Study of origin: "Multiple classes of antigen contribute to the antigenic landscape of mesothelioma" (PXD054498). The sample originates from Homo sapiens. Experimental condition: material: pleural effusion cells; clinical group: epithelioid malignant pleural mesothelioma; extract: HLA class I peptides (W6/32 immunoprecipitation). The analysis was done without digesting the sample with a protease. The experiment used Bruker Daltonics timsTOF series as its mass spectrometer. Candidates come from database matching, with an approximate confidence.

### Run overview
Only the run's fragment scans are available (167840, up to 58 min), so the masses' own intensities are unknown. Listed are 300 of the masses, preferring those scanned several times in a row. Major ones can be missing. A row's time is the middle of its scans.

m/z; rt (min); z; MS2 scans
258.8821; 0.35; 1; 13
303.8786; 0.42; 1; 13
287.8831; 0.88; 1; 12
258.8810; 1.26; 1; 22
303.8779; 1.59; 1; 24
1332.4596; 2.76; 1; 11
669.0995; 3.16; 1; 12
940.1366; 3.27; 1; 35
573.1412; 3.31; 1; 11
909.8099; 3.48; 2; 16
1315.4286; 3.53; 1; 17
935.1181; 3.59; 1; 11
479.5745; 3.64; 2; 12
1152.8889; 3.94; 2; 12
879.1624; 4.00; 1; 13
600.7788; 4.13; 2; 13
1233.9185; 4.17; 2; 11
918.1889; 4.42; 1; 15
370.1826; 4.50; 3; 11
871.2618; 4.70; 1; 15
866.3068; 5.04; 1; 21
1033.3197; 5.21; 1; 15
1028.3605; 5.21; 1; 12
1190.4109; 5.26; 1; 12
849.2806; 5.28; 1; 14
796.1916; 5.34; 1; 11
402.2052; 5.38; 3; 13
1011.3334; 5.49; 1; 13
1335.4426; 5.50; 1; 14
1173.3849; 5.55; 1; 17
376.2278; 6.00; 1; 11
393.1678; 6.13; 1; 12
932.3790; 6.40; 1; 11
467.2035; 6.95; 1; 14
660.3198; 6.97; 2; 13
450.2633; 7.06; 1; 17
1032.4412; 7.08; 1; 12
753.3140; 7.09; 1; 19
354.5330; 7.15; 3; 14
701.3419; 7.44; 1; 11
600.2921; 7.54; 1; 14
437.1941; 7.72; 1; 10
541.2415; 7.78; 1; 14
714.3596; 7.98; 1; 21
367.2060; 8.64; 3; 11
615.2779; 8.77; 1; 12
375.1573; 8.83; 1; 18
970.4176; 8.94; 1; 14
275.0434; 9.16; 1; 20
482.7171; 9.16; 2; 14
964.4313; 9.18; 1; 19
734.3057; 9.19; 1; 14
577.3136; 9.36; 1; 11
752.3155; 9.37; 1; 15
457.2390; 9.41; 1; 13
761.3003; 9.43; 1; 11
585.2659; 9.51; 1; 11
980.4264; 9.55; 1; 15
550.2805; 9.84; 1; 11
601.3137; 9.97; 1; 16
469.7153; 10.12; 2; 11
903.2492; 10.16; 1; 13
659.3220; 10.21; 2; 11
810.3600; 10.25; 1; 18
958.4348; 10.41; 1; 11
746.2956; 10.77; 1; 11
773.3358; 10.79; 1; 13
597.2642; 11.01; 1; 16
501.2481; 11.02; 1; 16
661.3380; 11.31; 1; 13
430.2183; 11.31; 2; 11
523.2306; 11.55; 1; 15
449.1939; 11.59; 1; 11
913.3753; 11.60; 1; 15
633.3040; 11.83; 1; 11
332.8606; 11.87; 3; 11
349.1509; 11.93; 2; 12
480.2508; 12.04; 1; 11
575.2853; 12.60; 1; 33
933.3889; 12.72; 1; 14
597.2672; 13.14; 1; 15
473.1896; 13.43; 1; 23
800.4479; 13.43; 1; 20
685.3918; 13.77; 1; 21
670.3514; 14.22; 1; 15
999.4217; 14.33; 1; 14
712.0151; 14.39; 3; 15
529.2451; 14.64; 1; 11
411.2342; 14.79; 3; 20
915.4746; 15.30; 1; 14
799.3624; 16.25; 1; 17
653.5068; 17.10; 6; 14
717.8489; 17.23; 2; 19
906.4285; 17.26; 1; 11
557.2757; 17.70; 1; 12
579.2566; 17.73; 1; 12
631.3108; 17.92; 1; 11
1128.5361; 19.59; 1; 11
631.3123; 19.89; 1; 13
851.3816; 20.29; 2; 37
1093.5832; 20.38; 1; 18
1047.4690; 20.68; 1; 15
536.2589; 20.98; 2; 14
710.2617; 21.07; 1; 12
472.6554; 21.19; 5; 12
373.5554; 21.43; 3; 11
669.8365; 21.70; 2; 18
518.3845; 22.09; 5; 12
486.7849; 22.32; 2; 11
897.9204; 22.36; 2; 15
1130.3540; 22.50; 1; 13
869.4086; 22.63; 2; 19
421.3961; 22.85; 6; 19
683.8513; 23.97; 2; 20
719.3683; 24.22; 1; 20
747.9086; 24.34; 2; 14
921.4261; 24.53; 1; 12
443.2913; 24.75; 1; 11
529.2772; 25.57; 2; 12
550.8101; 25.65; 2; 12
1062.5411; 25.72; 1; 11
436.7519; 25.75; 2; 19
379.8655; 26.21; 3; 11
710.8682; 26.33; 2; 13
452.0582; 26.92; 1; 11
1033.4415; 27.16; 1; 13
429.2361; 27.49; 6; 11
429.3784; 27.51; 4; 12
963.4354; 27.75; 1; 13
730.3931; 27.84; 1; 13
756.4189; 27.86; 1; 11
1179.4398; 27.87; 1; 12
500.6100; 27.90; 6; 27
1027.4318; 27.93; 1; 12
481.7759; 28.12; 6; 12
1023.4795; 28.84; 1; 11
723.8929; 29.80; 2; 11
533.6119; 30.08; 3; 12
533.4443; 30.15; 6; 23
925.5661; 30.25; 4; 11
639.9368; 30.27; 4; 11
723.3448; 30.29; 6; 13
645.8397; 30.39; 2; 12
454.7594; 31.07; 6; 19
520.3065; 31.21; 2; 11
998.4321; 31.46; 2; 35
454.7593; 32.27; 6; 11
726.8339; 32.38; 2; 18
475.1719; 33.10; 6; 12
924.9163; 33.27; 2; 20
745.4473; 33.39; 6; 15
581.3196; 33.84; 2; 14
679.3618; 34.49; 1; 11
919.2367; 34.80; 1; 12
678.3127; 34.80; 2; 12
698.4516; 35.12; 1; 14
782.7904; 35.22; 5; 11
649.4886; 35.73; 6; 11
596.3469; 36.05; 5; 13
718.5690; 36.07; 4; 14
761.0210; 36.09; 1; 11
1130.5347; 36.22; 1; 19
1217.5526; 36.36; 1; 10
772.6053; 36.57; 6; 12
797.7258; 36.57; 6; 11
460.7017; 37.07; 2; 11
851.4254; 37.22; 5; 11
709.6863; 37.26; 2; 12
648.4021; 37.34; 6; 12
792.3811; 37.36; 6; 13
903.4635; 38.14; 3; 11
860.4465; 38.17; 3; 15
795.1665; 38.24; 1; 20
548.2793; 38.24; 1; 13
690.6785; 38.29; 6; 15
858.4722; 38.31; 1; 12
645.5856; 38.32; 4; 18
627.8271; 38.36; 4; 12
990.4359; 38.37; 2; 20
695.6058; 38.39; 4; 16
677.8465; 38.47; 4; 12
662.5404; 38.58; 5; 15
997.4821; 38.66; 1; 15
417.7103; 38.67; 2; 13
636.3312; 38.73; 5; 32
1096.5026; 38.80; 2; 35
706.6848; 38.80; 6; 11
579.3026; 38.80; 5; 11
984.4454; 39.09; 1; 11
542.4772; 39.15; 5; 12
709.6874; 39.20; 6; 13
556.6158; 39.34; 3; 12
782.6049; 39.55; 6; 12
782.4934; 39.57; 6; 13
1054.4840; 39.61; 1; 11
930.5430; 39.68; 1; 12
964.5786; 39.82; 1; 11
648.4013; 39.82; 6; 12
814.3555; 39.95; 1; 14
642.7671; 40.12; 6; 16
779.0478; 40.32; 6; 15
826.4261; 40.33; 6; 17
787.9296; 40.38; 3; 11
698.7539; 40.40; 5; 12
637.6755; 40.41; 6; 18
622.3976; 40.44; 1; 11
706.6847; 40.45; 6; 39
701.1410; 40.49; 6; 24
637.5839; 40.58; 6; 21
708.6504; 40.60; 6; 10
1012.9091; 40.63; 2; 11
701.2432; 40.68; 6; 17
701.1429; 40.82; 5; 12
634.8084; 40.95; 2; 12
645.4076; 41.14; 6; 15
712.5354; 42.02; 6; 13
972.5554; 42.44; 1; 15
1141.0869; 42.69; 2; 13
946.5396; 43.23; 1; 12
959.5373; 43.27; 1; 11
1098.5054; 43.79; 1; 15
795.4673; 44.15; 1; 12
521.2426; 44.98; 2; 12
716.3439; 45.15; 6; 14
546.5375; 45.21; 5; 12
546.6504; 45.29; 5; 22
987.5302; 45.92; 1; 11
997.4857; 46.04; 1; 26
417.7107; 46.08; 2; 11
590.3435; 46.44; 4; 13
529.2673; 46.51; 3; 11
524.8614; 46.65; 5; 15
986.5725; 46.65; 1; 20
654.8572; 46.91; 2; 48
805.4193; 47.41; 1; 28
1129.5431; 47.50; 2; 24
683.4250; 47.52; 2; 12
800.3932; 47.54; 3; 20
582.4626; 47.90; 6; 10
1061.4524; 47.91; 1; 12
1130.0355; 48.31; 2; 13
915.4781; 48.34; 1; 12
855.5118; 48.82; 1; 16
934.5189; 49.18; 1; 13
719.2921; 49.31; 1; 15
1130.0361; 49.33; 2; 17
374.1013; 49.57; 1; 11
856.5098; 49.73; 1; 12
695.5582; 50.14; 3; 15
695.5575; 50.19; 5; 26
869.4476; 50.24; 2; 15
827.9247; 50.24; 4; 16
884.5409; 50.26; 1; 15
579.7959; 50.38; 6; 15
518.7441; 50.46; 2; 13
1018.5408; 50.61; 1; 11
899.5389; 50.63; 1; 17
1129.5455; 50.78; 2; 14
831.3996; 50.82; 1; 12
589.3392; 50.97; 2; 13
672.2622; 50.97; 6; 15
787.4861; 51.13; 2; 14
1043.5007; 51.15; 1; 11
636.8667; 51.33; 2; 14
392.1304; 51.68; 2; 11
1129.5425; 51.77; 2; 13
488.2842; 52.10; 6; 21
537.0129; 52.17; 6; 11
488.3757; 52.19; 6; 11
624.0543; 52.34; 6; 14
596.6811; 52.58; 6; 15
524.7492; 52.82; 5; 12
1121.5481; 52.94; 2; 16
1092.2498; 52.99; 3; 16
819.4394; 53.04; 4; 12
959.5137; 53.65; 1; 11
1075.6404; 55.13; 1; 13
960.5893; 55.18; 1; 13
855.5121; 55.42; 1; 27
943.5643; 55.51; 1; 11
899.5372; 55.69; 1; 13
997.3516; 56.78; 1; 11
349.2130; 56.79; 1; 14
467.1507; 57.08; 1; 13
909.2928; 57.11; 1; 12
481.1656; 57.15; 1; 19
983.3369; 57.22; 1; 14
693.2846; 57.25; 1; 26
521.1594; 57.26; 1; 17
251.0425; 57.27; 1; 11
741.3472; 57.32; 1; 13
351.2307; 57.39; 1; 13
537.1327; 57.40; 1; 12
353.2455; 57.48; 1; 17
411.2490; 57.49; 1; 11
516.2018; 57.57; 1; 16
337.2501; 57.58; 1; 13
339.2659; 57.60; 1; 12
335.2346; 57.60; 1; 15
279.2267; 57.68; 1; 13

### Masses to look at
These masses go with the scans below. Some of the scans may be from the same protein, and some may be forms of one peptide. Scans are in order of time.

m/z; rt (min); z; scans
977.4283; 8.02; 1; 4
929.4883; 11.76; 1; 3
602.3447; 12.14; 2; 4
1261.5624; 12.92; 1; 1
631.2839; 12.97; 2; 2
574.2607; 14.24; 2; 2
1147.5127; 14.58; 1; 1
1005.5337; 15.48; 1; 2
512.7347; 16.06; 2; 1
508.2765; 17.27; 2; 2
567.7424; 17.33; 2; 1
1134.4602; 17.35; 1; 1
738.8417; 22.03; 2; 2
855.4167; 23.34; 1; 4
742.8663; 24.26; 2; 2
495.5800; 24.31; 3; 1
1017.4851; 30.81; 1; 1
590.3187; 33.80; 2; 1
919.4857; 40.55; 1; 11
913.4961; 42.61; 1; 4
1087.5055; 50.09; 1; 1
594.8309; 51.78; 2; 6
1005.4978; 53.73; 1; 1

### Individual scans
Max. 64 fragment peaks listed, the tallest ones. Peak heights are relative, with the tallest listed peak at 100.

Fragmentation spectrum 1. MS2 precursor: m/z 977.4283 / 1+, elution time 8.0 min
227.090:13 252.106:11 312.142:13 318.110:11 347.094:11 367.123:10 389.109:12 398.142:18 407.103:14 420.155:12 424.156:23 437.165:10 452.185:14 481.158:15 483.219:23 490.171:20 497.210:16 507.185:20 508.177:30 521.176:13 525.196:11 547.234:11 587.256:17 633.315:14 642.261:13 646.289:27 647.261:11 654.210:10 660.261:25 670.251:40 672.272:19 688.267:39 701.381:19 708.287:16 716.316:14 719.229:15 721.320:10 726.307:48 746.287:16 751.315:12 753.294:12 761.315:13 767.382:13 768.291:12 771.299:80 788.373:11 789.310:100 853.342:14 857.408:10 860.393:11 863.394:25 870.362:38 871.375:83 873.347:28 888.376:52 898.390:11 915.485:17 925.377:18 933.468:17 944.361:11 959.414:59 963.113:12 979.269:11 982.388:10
Rank 1: NHDGTYTVA
ID confidence: confident, 99%
From: Filamin-A (FLNA, P21333)
What each peak is: 726.307 (y7+), 863.394 (y8+), 252.106 (b2+), 367.123 (b3+), 424.156 (b4+), 525.196 (b5+), 688.267 (b6+), 789.310 (b7+), 888.376 (b8+), 708.287 (y7-H2O+), 507.185 (b5-H2O+), 508.177 (b5-NH3+), 670.251 (b6-H2O+), 771.299 (b7-H2O+), 870.362 (b8-H2O+), 871.375 (b8-NH3+), 497.210 (a5+), 660.261 (a6+), 761.315 (a7+), 860.393 (a8+), 959.414 (parent-H2O+), 437.165 (internal-DGTY)

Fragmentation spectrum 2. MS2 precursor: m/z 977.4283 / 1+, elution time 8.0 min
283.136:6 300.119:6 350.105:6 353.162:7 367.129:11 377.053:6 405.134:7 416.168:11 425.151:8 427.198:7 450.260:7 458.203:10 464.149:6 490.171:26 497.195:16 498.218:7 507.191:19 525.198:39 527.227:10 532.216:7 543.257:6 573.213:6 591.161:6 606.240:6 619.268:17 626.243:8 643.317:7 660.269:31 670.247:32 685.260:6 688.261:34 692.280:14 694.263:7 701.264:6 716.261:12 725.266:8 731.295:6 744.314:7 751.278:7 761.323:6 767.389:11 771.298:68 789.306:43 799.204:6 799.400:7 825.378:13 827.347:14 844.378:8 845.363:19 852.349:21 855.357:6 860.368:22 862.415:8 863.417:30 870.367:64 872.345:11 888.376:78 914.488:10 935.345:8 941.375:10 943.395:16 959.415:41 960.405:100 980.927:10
The same precursor as scan 1 and at about the same time. Shared peaks include that scan's b3+, b5+, b6+, b7+ and b8+.
Rank 1: NHDGTYTVA
ID confidence: confident, 99%
From: Filamin-A (FLNA, P21333)
What each peak is: 367.129 (b3+), 525.198 (b5+), 688.261 (b6+), 789.306 (b7+), 888.376 (b8+), 845.363 (y8-H2O+), 507.191 (b5-H2O+), 670.247 (b6-H2O+), 771.298 (b7-H2O+), 870.367 (b8-H2O+), 660.269 (a6+), 761.323 (a7+), 860.368 (a8+), 959.415 (parent-H2O+), 960.405 (parent-NH3+)

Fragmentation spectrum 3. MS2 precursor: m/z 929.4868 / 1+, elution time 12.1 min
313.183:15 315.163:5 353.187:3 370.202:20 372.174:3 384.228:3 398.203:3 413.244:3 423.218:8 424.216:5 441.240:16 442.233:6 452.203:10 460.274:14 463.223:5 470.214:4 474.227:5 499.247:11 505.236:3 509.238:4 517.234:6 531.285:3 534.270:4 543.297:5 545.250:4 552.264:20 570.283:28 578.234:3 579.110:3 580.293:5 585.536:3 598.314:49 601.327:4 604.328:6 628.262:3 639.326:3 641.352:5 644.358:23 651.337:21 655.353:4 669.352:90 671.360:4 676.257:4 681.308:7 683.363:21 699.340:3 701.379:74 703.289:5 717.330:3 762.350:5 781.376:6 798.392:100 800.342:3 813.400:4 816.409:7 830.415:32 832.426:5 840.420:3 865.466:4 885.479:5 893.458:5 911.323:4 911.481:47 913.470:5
Rank 1: VEGPSKAEI
ID confidence: confident, 99%
From: Filamin-A (FLNA, P21333) (or a close relative)
What each peak is: 460.274 (y4+), 644.358 (y6+), 701.379 (y7+), 830.415 (y8+), 470.214 (b5+), 598.314 (b6+), 669.352 (b7+), 798.392 (b8+), 683.363 (y7-H2O+), 813.400 (y8-NH3+), 452.203 (b5-H2O+), 651.337 (b7-H2O+), 781.376 (b8-NH3+), 442.233 (a5+), 641.352 (a7+), 911.481 (parent-H2O+), 313.183 (internal-PSK), 370.202 (internal-GPSK)

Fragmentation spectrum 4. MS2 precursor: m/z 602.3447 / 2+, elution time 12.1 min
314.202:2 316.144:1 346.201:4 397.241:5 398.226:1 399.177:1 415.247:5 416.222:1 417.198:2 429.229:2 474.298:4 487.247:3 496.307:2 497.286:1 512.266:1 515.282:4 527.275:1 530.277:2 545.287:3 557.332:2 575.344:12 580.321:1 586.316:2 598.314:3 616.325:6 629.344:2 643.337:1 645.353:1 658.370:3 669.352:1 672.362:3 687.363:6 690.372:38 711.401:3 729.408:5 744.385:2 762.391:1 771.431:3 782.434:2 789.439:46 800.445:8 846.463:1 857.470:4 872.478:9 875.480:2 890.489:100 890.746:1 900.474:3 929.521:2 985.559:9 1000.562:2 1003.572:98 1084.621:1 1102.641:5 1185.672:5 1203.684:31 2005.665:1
Rank 1: TVITVDTKAAGK
ID confidence: confident, 99%
From: Filamin-A (FLNA, P21333)
What each peak is: 346.201 (y4+), 474.298 (y5+), 575.344 (y6+), 690.372 (y7+), 789.439 (y8+), 890.489 (y9+), 1003.572 (y10+), 1102.641 (y11+), 314.202 (b3+), 415.247 (b4+), 629.344 (b6+), 929.521 (b9+), 1000.562 (b10+), 557.332 (y6-H2O+), 672.362 (y7-H2O+), 771.431 (y8-H2O+), 872.478 (y9-H2O+), 985.559 (y10-H2O+), 1084.621 (y11-H2O+), 397.241 (b4-H2O+), 496.307 (b5-H2O+), 1203.684 (parent+), 316.144 (internal-TVD), 417.198 (internal-TVDT), 429.229 (internal-ITVD)

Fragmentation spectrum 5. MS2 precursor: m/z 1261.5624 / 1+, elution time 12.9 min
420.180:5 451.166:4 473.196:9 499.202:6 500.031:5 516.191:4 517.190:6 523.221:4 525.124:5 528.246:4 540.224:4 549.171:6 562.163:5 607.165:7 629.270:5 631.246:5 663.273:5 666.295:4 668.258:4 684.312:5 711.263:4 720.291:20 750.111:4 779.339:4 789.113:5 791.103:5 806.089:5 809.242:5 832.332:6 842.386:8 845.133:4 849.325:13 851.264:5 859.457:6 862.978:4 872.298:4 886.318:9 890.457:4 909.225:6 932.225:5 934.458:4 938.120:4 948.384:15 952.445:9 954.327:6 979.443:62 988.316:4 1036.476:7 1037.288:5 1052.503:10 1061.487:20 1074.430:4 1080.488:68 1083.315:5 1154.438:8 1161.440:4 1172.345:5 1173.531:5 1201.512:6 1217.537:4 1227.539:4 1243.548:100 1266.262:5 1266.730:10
Rank 1: AEIVEGENHTY
ID confidence: confident, 99%
From: Filamin-A (FLNA, P21333)
What each peak is: 420.180 (y3+), 663.273 (y5+), 720.291 (y6+), 849.325 (y7+), 1061.487 (y9+), 842.386 (b8+), 979.443 (b9+), 1080.488 (b10+), 1052.503 (a10+), 1243.548 (parent-H2O+)

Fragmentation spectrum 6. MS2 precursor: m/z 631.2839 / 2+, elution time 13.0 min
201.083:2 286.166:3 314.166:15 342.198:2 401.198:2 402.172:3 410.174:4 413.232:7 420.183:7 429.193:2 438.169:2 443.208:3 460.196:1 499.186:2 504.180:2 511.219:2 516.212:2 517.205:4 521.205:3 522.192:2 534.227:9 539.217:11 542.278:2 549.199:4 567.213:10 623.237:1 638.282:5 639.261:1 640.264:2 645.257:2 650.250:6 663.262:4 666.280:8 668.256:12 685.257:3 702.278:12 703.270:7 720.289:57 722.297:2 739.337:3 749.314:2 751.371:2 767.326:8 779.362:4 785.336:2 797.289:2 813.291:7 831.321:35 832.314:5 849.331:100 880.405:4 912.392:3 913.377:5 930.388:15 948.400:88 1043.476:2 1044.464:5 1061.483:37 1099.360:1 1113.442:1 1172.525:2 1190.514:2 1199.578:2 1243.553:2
The same neutral mass as scan 5, in a different charge state and at about the same time. Recurring here: scan 5's y3+, y5+, y6+, y7+ and y9+.
Rank 1: AEIVEGENHTY
ID confidence: confident, 99%
From: Filamin-A (FLNA, P21333)
What each peak is: 420.183 (y3+), 534.227 (y4+), 663.262 (y5+), 720.289 (y6+), 849.331 (y7+), 948.400 (y8+), 1061.483 (y9+), 1190.514 (y10+), 201.083 (b2+), 314.166 (b3+), 413.232 (b4+), 542.278 (b5+), 402.172 (y3-H2O+), 516.212 (y4-H2O+), 517.205 (y4-NH3+), 645.257 (y5-H2O+), 702.278 (y6-H2O+), 703.270 (y6-NH3+), 831.321 (y7-H2O+), 832.314 (y7-NH3+), 930.388 (y8-H2O+), 1043.476 (y9-H2O+), 1044.464 (y9-NH3+), 1172.525 (y10-H2O+), 342.198 (internal-EIV), 438.169 (internal-GENH)

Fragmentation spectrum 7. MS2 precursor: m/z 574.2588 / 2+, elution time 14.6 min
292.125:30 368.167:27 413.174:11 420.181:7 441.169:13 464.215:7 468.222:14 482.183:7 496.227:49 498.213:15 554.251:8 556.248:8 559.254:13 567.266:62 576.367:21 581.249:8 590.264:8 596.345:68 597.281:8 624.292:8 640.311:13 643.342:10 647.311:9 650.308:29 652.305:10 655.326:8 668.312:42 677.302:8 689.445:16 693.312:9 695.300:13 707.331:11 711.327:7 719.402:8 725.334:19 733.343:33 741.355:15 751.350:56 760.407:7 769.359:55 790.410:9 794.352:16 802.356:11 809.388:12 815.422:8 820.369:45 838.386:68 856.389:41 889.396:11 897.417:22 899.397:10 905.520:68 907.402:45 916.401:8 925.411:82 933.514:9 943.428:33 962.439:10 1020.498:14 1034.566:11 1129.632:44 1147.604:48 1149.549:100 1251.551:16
Rank 1: MVHQATTSSW
ID confidence: confident, 99%
From: Sushi domain-containing protein 6 (SUSD6, Q92537)
What each peak is: 292.125 (y2+), 581.249 (y5+), 368.167 (b3+), 496.227 (b4+), 567.266 (b5+), 668.312 (b6+), 769.359 (b7+), 856.389 (b8+), 943.428 (b9+), 899.397 (y8-H2O+), 650.308 (b6-H2O+), 751.350 (b7-H2O+), 838.386 (b8-H2O+), 420.181 (b8-NH3++), 925.411 (b9-H2O+), 640.311 (a6+), 741.355 (a7+)

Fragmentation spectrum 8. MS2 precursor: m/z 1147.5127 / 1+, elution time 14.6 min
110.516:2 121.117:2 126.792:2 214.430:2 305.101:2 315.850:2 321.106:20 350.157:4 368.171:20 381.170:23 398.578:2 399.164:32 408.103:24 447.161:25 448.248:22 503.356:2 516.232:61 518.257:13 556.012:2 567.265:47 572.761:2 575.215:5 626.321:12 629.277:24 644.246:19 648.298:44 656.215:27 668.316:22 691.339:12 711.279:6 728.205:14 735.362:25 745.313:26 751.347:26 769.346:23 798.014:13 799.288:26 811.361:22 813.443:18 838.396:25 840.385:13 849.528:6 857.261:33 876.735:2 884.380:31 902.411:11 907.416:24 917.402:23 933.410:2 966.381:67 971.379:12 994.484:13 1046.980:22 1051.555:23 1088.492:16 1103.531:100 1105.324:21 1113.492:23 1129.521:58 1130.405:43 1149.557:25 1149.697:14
Same neutral mass as scan 7, in a different charge state and at about the same time. Recurring here: that scan's b3+, b5+ and b6+.
Rank 1: MVHQATTSSW
ID confidence: confident, 99%
From: Sushi domain-containing protein 6 (SUSD6, Q92537)
What each peak is: 917.402 (y8+), 368.171 (b3+), 567.265 (b5+), 668.316 (b6+), 751.347 (b7-H2O+)

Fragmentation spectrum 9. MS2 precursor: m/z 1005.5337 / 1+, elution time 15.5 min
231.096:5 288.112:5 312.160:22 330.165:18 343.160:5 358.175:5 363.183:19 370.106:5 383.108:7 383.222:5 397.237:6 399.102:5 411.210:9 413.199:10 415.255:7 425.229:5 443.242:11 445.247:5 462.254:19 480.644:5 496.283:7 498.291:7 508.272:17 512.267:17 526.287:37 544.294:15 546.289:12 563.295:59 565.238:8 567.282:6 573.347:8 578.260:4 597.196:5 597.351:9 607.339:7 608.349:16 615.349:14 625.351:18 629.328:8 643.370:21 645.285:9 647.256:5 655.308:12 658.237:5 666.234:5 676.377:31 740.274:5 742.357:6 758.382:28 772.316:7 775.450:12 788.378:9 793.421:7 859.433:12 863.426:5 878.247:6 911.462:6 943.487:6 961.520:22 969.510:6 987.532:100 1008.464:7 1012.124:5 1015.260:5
Rank 1: ETVITVDTK
ID confidence: fairly confident, 85%
Other possibilities: TEVITVEKS, doubtful, 15%
From: Filamin-A (FLNA, P21333)
What each peak is for the first candidate: 363.183 (y3+), 462.254 (y4+), 563.295 (y5+), 676.377 (y6+), 775.450 (y7+), 231.096 (b2+), 330.165 (b3+), 443.242 (b4+), 544.294 (b5+), 643.370 (b6+), 758.382 (b7+), 859.433 (b8+), 546.289 (y5-NH3+), 425.229 (b4-H2O+), 526.287 (b5-H2O+), 625.351 (b6-H2O+), 415.255 (a4+), 987.532 (parent-H2O+)

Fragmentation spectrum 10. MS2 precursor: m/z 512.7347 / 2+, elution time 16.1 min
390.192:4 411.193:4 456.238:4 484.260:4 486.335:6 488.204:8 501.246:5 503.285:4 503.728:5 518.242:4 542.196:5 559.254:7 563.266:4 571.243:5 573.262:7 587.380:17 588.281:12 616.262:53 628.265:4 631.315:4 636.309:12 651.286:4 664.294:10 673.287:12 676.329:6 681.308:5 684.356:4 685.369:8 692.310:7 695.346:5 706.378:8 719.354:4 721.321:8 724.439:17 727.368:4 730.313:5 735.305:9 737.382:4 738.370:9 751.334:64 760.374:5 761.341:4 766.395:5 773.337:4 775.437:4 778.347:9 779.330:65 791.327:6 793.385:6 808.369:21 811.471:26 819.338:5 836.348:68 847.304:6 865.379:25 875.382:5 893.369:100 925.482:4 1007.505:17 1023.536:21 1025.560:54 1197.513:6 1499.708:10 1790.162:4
Rank 1: DTRDAGYGGL
ID confidence: leaning, 75%
Other possibilities: DTRDAGYGGI, doubtful, 25%
From: Filamin-A (FLNA, P21333) (or a close relative)
What each peak is for the first candidate: 808.369 (y8+), 488.204 (b4+), 559.254 (b5+), 616.262 (b6+), 779.330 (b7+), 836.348 (b8+), 893.369 (b9+), 819.338 (b8-NH3+), 751.334 (a7+), 865.379 (a9+), 503.728 (parent-H2O++)

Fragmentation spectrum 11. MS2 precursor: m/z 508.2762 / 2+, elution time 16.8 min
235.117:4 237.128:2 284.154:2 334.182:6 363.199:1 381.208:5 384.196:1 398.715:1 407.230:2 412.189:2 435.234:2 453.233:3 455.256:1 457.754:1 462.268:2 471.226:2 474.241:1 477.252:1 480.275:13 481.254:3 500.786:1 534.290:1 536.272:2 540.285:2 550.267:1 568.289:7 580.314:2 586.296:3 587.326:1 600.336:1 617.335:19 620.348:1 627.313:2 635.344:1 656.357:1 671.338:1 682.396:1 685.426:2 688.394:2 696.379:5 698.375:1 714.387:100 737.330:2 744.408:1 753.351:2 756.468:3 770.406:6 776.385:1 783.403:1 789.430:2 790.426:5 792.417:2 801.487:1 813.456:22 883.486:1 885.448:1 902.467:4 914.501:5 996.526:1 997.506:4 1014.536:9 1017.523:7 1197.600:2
Rank 1: TTVPHVFSK
ID confidence: confident, 99%
From: Mitogen-activated protein kinase kinase kinase 1 (MAP3K1, Q13233)
What each peak is: 381.208 (y3+), 480.275 (y4+), 617.335 (y5+), 714.387 (y6+), 813.456 (y7+), 407.230 (y7++), 914.501 (y8+), 457.754 (y8++), 536.272 (b5+), 635.344 (b6+), 363.199 (y3-H2O+), 462.268 (y4-H2O+), 696.379 (y6-H2O+), 398.715 (y7-NH3++), 284.154 (b3-H2O+), 235.117 (internal-PH), 237.128 (internal-HV), 334.182 (internal-VPH), 384.196 (internal-HVF), 435.234 (internal-TVPH), 471.226 (internal-HVFS), 481.254 (internal-PHVF), 568.289 (internal-PHVFS)

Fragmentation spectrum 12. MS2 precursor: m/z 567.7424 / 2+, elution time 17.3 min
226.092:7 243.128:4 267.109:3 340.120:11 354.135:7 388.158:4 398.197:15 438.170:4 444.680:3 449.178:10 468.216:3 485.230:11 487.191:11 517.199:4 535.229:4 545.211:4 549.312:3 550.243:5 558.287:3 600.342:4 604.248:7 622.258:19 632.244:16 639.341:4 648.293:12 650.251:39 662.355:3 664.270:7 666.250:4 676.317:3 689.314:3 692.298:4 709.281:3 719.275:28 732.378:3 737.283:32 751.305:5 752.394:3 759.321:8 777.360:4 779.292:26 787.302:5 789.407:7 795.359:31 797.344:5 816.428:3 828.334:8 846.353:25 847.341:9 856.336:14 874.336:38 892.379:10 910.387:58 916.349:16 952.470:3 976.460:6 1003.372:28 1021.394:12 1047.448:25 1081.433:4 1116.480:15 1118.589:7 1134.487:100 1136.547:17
Rank 1: SHDFYSHEL
ID confidence: confident, 99%
From: Mitogen-activated protein kinase kinase kinase 1 (MAP3K1, Q13233)
What each peak is: 398.197 (y3+), 485.230 (y4+), 648.293 (y5+), 795.359 (y6+), 910.387 (y7+), 1047.448 (y8+), 340.120 (b3+), 487.191 (b4+), 650.251 (b5+), 737.283 (b6+), 874.336 (b7+), 1003.372 (b8+), 243.128 (y2-H2O+), 777.360 (y6-H2O+), 892.379 (y7-H2O+), 632.244 (b5-H2O+), 719.275 (b6-H2O+), 856.336 (b7-H2O+), 622.258 (a5+), 709.281 (a6+), 846.353 (a7+), 1134.487 (parent+), 267.109 (internal-HE), 354.135 (internal-SHE), 388.158 (internal-YSH), 517.199 (internal-YSHE), 535.229 (internal-FYSH)

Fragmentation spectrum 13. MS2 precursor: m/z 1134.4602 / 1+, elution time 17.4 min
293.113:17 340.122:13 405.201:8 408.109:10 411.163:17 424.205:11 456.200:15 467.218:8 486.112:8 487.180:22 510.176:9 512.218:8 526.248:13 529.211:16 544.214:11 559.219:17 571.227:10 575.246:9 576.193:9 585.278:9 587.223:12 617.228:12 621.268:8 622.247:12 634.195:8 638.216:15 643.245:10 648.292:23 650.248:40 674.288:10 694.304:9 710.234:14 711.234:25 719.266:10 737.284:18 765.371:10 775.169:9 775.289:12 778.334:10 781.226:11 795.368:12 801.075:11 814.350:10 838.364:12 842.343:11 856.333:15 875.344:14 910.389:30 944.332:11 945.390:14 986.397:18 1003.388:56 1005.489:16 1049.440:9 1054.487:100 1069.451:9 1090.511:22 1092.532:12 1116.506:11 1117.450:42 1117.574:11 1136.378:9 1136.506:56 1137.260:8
The same neutral mass as scan 12, at another charge and at about the same time. The peaks in common include that scan's b3+, b4+, b5+, b6+, b8+, y5+, y6+ and y7+.
Rank 1: SHDFYSHEL
ID confidence: fairly confident, 90%
From: Mitogen-activated protein kinase kinase kinase 1 (MAP3K1, Q13233)
What each peak is: 648.292 (y5+), 795.368 (y6+), 910.389 (y7+), 340.122 (b3+), 487.180 (b4+), 650.248 (b5+), 737.284 (b6+), 1003.388 (b8+), 467.218 (y4-H2O+), 719.266 (b6-H2O+), 856.333 (b7-H2O+), 1117.450 (parent-NH3+)

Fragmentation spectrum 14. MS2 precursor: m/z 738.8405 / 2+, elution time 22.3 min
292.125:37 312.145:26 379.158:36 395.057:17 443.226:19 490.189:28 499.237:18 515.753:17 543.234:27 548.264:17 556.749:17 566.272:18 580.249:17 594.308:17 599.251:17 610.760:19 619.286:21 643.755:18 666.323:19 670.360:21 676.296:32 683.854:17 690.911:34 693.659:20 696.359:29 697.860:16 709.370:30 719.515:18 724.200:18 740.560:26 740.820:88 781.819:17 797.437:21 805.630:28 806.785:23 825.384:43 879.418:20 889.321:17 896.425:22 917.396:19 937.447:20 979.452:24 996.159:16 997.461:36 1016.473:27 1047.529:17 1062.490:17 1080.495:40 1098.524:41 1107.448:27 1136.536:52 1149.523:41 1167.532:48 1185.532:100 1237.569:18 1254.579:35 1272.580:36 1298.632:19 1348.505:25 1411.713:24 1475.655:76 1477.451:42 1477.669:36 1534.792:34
Against scan 8, the neutral mass is about 329.16 Da heavier. Shared peaks include scan 8's y8+. Shifted by that mass: scan 8's b5+ to 896.425 (b8+ here), b6+ to 997.461 (b9+ here).
Rank 1: ETVMVHQATTSSW
ID confidence: confident, 99%
From: Sushi domain-containing protein 6 (SUSD6, Q92537)
What each peak is: 292.125 (y2+), 379.158 (y3+), 917.396 (y8+), 1016.473 (y9+), 825.384 (b7+), 896.425 (b8+), 997.461 (b9+), 499.237 (b9++), 1098.524 (b10+), 1185.532 (b11+), 1272.580 (b12+), 312.145 (b3-H2O+), 979.452 (b9-H2O+), 1080.495 (b10-H2O+), 1167.532 (b11-H2O+), 1254.579 (b12-H2O+)

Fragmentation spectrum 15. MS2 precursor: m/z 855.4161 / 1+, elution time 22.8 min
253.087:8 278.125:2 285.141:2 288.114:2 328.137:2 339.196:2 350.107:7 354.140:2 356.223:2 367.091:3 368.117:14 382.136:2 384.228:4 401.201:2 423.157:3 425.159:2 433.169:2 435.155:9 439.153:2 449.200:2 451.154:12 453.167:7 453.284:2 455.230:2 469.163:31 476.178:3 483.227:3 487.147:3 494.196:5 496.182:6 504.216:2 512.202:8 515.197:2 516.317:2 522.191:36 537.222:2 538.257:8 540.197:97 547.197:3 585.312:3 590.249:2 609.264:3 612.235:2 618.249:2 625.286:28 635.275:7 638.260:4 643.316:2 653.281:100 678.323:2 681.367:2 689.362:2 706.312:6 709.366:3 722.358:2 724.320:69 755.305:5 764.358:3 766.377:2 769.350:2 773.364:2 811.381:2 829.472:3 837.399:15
Rank 1: DHDTAIAL
ID confidence: confident, 99%
From: Plexin-C1 (PLXNC1, O60486)
What each peak is: 253.087 (b2+), 368.117 (b3+), 469.163 (b4+), 540.197 (b5+), 653.281 (b6+), 724.320 (b7+), 585.312 (y6-H2O+), 451.154 (b4-H2O+), 522.191 (b5-H2O+), 635.275 (b6-H2O+), 706.312 (b7-H2O+), 512.202 (a5+), 625.286 (a6+), 837.399 (parent-H2O+), 288.114 (internal-DTA), 354.140 (internal-HDT), 401.201 (internal-DTAI)

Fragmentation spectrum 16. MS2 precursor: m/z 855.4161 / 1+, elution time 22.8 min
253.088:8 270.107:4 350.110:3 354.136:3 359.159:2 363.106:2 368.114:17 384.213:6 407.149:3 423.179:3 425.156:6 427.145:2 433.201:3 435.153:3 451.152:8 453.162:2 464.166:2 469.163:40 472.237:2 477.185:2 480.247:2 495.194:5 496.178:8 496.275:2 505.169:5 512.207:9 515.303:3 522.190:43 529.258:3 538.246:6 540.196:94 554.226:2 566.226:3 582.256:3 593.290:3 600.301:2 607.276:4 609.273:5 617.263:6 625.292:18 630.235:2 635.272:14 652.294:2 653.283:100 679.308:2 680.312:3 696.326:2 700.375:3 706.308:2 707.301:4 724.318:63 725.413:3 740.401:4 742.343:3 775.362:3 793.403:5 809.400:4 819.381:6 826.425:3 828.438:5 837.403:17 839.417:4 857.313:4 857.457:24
Same precursor as scan 15 and at about the same time. The peaks in common include that scan's b2+, b3+, b4+, b5+, b6+ and b7+.
Rank 1: DHDTAIAL
ID confidence: confident, 99%
From: Plexin-C1 (PLXNC1, O60486)
What each peak is: 740.401 (y7+), 253.088 (b2+), 368.114 (b3+), 469.163 (b4+), 540.196 (b5+), 653.283 (b6+), 724.318 (b7+), 451.152 (b4-H2O+), 522.190 (b5-H2O+), 635.272 (b6-H2O+), 706.308 (b7-H2O+), 512.207 (a5+), 625.292 (a6+), 696.326 (a7+), 837.403 (parent-H2O+), 354.136 (internal-HDT)

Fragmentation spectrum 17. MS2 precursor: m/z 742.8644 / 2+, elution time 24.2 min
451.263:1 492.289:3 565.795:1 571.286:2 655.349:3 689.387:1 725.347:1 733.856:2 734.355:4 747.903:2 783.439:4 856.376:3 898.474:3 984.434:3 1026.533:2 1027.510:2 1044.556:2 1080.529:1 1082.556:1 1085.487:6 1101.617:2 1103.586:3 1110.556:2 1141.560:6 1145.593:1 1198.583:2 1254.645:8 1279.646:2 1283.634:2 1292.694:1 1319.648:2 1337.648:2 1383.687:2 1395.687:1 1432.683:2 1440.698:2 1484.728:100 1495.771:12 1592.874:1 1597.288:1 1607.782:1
Rank 1: TEIDQDKYAVRF
ID confidence: confident, 99%
From: Filamin-A (FLNA, P21333)
What each peak is: 492.289 (y4+), 655.349 (y5+), 783.439 (y6+), 898.474 (y7+), 1026.533 (y8+), 1141.560 (y9+), 571.286 (y9++), 1254.645 (y10+), 1383.687 (y11+), 1319.648 (b11+), 733.856 (parent-H2O++), 734.355 (parent-NH3++), 1484.728 (parent+)

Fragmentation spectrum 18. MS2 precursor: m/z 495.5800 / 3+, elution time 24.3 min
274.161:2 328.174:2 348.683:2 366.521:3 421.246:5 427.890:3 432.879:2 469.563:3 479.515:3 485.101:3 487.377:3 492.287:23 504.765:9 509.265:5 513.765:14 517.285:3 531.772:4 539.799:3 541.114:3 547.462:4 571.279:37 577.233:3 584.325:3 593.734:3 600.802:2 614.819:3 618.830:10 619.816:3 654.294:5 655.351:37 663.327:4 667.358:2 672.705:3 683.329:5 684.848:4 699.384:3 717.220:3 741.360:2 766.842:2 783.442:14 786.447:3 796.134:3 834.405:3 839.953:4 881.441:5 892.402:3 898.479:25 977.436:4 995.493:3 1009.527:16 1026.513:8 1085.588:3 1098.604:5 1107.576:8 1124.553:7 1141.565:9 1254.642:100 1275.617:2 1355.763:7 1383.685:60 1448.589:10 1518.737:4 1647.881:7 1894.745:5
Same neutral mass as scan 17, in a different charge state and at about the same time. The peaks in common include scan 17's y5+, y6+, y7+, y8+, y9+, y9++, y10+ and y11+.
Rank 1: TEIDQDKYAVRF
ID confidence: confident, 99%
From: Filamin-A (FLNA, P21333)
What each peak is: 421.246 (y3+), 492.287 (y4+), 655.351 (y5+), 328.174 (y5++), 783.442 (y6+), 898.479 (y7+), 1026.513 (y8+), 513.765 (y8++), 1141.565 (y9+), 571.279 (y9++), 1254.642 (y10+), 1383.685 (y11+), 881.441 (y7-NH3+), 1009.527 (y8-NH3+), 504.765 (y8-H2O++), 1124.553 (y9-NH3+), 618.830 (y10-H2O++), 683.329 (y11-H2O++)

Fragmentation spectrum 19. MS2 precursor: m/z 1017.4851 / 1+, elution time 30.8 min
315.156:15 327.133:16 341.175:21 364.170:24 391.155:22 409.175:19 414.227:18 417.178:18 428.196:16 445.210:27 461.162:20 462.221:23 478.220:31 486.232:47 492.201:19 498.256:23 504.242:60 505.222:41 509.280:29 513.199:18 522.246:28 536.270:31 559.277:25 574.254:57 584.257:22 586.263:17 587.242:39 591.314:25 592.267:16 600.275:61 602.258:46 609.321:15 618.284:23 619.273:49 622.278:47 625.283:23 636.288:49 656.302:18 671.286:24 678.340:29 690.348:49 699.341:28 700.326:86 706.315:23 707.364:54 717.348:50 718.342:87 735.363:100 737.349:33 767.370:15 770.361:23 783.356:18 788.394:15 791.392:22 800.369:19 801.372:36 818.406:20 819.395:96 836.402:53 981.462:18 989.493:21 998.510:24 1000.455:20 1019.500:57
Rank 1: GTYSLNVTY
ID confidence: confident, 99%
From: Filamin-A (FLNA, P21333)
What each peak is: 609.321 (y5+), 409.175 (b4+), 522.246 (b5+), 636.288 (b6+), 735.363 (b7+), 836.402 (b8+), 478.220 (y4-H2O+), 591.314 (y5-H2O+), 678.340 (y6-H2O+), 391.155 (b4-H2O+), 504.242 (b5-H2O+), 618.284 (b6-H2O+), 619.273 (b6-NH3+), 717.348 (b7-H2O+), 718.342 (b7-NH3+), 818.406 (b8-H2O+), 819.395 (b8-NH3+), 707.364 (a7+), 1000.455 (parent-NH3+), 414.227 (internal-SLNV)

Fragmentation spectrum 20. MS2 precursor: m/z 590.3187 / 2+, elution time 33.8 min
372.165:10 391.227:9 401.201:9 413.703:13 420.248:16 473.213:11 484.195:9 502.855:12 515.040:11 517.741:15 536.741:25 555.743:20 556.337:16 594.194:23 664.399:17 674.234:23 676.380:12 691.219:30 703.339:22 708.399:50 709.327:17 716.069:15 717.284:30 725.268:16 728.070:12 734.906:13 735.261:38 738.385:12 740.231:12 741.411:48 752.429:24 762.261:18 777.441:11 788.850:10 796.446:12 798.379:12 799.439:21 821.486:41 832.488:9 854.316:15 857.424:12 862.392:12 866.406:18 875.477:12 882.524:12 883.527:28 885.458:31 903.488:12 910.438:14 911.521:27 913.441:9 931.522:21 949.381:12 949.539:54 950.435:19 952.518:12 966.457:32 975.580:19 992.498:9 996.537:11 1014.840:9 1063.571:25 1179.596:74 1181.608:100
Rank 1: TEQLLRGLSY
ID confidence: confident, 99%
From: Mitogen-activated protein kinase kinase kinase 1 (MAP3K1, Q13233)
What each peak is: 708.399 (y6+), 821.486 (y7+), 949.539 (y8+), 741.411 (b6+), 911.521 (b8+), 931.522 (y8-H2O+), 883.527 (a8+)

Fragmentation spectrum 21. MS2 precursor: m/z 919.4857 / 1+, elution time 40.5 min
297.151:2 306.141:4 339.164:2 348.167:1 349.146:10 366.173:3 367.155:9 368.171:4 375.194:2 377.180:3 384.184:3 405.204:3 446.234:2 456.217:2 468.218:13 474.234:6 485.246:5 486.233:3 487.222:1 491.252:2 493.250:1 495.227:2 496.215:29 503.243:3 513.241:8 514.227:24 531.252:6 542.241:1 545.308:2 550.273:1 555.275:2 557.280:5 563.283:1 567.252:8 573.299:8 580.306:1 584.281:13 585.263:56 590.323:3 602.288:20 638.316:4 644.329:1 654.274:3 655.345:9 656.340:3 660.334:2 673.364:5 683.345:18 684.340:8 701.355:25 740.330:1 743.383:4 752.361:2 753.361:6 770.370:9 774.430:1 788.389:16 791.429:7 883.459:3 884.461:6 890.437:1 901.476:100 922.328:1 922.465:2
Rank 1: QPASFAVSL
ID confidence: confident, 99%
From: Filamin-A (FLNA, P21333)
What each peak is: 791.429 (y8+), 297.151 (b3+), 384.184 (b4+), 531.252 (b5+), 602.288 (b6+), 701.355 (b7+), 788.389 (b8+), 366.173 (b4-H2O+), 367.155 (b4-NH3+), 513.241 (b5-H2O+), 514.227 (b5-NH3+), 584.281 (b6-H2O+), 585.263 (b6-NH3+), 683.345 (b7-H2O+), 770.370 (b8-H2O+), 673.364 (a7+), 901.476 (parent-H2O+), 306.141 (internal-ASF), 377.180 (internal-ASFA), 405.204 (internal-SFAV), 474.234 (internal-PASFA), 573.299 (internal-PASFAV), 684.340 (b7-H2O+ iso1)

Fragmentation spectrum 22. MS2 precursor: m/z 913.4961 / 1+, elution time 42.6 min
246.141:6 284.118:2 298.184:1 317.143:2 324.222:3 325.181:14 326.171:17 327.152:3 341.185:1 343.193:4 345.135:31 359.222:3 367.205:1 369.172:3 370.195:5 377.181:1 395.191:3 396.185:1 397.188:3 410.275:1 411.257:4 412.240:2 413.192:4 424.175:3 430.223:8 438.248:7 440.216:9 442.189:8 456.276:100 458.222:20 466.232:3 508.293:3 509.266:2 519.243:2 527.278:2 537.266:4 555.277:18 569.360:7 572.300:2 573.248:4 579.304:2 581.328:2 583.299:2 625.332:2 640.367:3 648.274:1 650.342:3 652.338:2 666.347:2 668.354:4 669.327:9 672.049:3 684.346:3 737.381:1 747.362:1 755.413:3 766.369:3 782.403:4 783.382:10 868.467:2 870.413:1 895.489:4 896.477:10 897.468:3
Rank 1: SAADIPINI
ID confidence: confident, 99%
From: Filamin-A (FLNA, P21333)
What each peak is: 246.141 (y2+), 359.222 (y3+), 456.276 (y4+), 569.360 (y5+), 755.413 (y7+), 345.135 (b4+), 458.222 (b5+), 555.277 (b6+), 668.354 (b7+), 782.403 (b8+), 440.216 (b5-H2O+), 537.266 (b6-H2O+), 650.342 (b7-H2O+), 317.143 (a4+), 430.223 (a5+), 527.278 (a6+), 640.367 (a7+), 895.489 (parent-H2O+), 896.477 (parent-NH3+), 324.222 (internal-IPI), 325.181 (internal-PIN), 326.171 (internal-DIP), 897.468 (parent-NH3+ iso1)

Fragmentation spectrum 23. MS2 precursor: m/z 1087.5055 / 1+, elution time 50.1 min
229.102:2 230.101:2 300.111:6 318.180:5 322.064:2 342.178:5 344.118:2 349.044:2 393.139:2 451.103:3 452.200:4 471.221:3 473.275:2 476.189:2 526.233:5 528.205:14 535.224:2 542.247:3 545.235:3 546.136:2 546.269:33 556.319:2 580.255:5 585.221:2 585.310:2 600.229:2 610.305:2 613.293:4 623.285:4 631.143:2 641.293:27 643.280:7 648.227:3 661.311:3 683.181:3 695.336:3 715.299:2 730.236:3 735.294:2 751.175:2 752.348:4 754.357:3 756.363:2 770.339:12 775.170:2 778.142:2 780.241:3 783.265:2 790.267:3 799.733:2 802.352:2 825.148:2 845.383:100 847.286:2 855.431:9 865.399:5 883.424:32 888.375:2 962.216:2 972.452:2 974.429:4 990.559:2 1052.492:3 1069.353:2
Rank 1: LEPSDPMLW
ID confidence: confident, 99%
From: Mitogen-activated protein kinase kinase kinase 1 (MAP3K1, Q13233)
What each peak is: 318.180 (y2+), 546.269 (y4+), 661.311 (y5+), 845.383 (y7+), 974.429 (y8+), 542.247 (b5+), 770.339 (b7+), 883.424 (b8+), 643.280 (y5-H2O+), 865.399 (b8-H2O+), 855.431 (a8+), 229.102 (internal-PM), 528.205 (internal-PSDPM), 641.293 (internal-PSDPML)

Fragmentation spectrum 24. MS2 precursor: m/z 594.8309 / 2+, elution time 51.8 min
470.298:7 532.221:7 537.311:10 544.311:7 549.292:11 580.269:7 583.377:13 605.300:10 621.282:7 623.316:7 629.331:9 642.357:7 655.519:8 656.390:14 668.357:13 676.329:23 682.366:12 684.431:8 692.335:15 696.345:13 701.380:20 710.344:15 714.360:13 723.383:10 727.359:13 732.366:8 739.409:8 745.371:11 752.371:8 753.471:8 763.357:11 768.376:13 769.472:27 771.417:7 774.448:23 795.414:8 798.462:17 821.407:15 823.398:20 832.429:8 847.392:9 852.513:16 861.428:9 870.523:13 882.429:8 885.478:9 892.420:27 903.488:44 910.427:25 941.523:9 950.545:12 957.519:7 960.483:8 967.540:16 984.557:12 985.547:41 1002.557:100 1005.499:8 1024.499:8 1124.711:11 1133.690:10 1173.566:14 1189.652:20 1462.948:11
Rank 1: SVVEKLLTNW
ID confidence: confident, 99%
From: Plexin-C1 (PLXNC1, O60486)
What each peak is: 774.448 (y6+), 903.488 (y7+), 1002.557 (y8+), 656.390 (b6+), 769.472 (b7+), 870.523 (b8+), 984.557 (b9+), 629.331 (y5-NH3+), 885.478 (y7-H2O+), 985.547 (y8-NH3+), 852.513 (b8-H2O+), 967.540 (b9-NH3+), 470.298 (internal-VEKL)

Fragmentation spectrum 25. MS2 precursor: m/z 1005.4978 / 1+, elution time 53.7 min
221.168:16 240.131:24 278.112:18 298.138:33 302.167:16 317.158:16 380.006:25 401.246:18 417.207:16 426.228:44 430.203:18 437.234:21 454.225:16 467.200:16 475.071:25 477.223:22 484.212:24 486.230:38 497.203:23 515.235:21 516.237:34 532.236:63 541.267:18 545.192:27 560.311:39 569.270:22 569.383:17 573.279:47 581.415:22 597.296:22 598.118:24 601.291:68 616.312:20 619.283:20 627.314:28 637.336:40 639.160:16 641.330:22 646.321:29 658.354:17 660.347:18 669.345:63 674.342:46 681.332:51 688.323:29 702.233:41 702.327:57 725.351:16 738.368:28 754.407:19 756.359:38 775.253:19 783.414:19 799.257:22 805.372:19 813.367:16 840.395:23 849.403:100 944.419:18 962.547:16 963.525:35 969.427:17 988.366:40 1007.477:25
Rank 1: GVPAEFSIW
ID confidence: fairly confident, 90%
From: Filamin-A (FLNA, P21333) (or a close relative)
What each peak is: 849.403 (y7+), 454.225 (b5+), 601.291 (b6+), 688.323 (b7+), 426.228 (a5+)

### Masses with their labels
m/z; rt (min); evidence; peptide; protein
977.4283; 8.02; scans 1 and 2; NHDGTYTVA; FLNA
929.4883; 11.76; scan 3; VEGPSKAEI; FLNA (or a close relative)
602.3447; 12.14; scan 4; TVITVDTKAAGK; FLNA
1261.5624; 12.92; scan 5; AEIVEGENHTY; FLNA
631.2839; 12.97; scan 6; AEIVEGENHTY; FLNA
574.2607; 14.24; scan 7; MVHQATTSSW; SUSD6
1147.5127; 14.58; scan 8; MVHQATTSSW; SUSD6
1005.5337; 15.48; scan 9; ETVITVDTK; FLNA
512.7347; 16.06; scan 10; DTRDAGYGGL (I or L uncertain); FLNA (or a close relative)
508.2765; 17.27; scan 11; TTVPHVFSK; MAP3K1
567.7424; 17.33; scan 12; SHDFYSHEL; MAP3K1
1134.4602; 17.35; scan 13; SHDFYSHEL; MAP3K1
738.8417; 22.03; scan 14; ETVMVHQATTSSW; SUSD6
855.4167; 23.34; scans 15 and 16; DHDTAIAL; PLXNC1
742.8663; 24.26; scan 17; TEIDQDKYAVRF; FLNA
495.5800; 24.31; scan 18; TEIDQDKYAVRF; FLNA
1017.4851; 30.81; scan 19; GTYSLNVTY; FLNA
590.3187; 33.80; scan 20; TEQLLRGLSY; MAP3K1
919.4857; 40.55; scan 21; QPASFAVSL; FLNA
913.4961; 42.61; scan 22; SAADIPINI; FLNA
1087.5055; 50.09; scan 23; LEPSDPMLW; MAP3K1
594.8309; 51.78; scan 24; SVVEKLLTNW; PLXNC1
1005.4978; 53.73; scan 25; GVPAEFSIW; FLNA (or a close relative)

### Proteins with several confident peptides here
- Scans 1, 2, 3, 4, 5, 6, 9, 10, 17, 18, 19, 21, 22 and 25: 11 peptides of Filamin-A (FLNA, P21333). These scans cover residues 1420-1428, 1599-1607, 1669-1681, 1967-1975, 2071-2080, 2188-2198, 2254-2262, 2275-2283, 2349-2357 and 2381-2392 of its 2647 residues. 3 of the peptides could also come from a close relative.
- Scans 7, 8 and 14: 2 peptides of Sushi domain-containing protein 6 (SUSD6, Q92537). These scans cover residues 248-260 of its 303 residues.
- Scans 11, 12, 13, 20 and 23: 4 peptides of Mitogen-activated protein kinase kinase kinase 1 (MAP3K1, Q13233). These scans cover residues 368-376, 497-505, 828-836 and 1350-1359 of its 1512 residues.
- Scans 15, 16 and 24: 2 peptides of Plexin-C1 (PLXNC1, O60486). These scans cover residues 200-207 and 1131-1140 of its 1568 residues.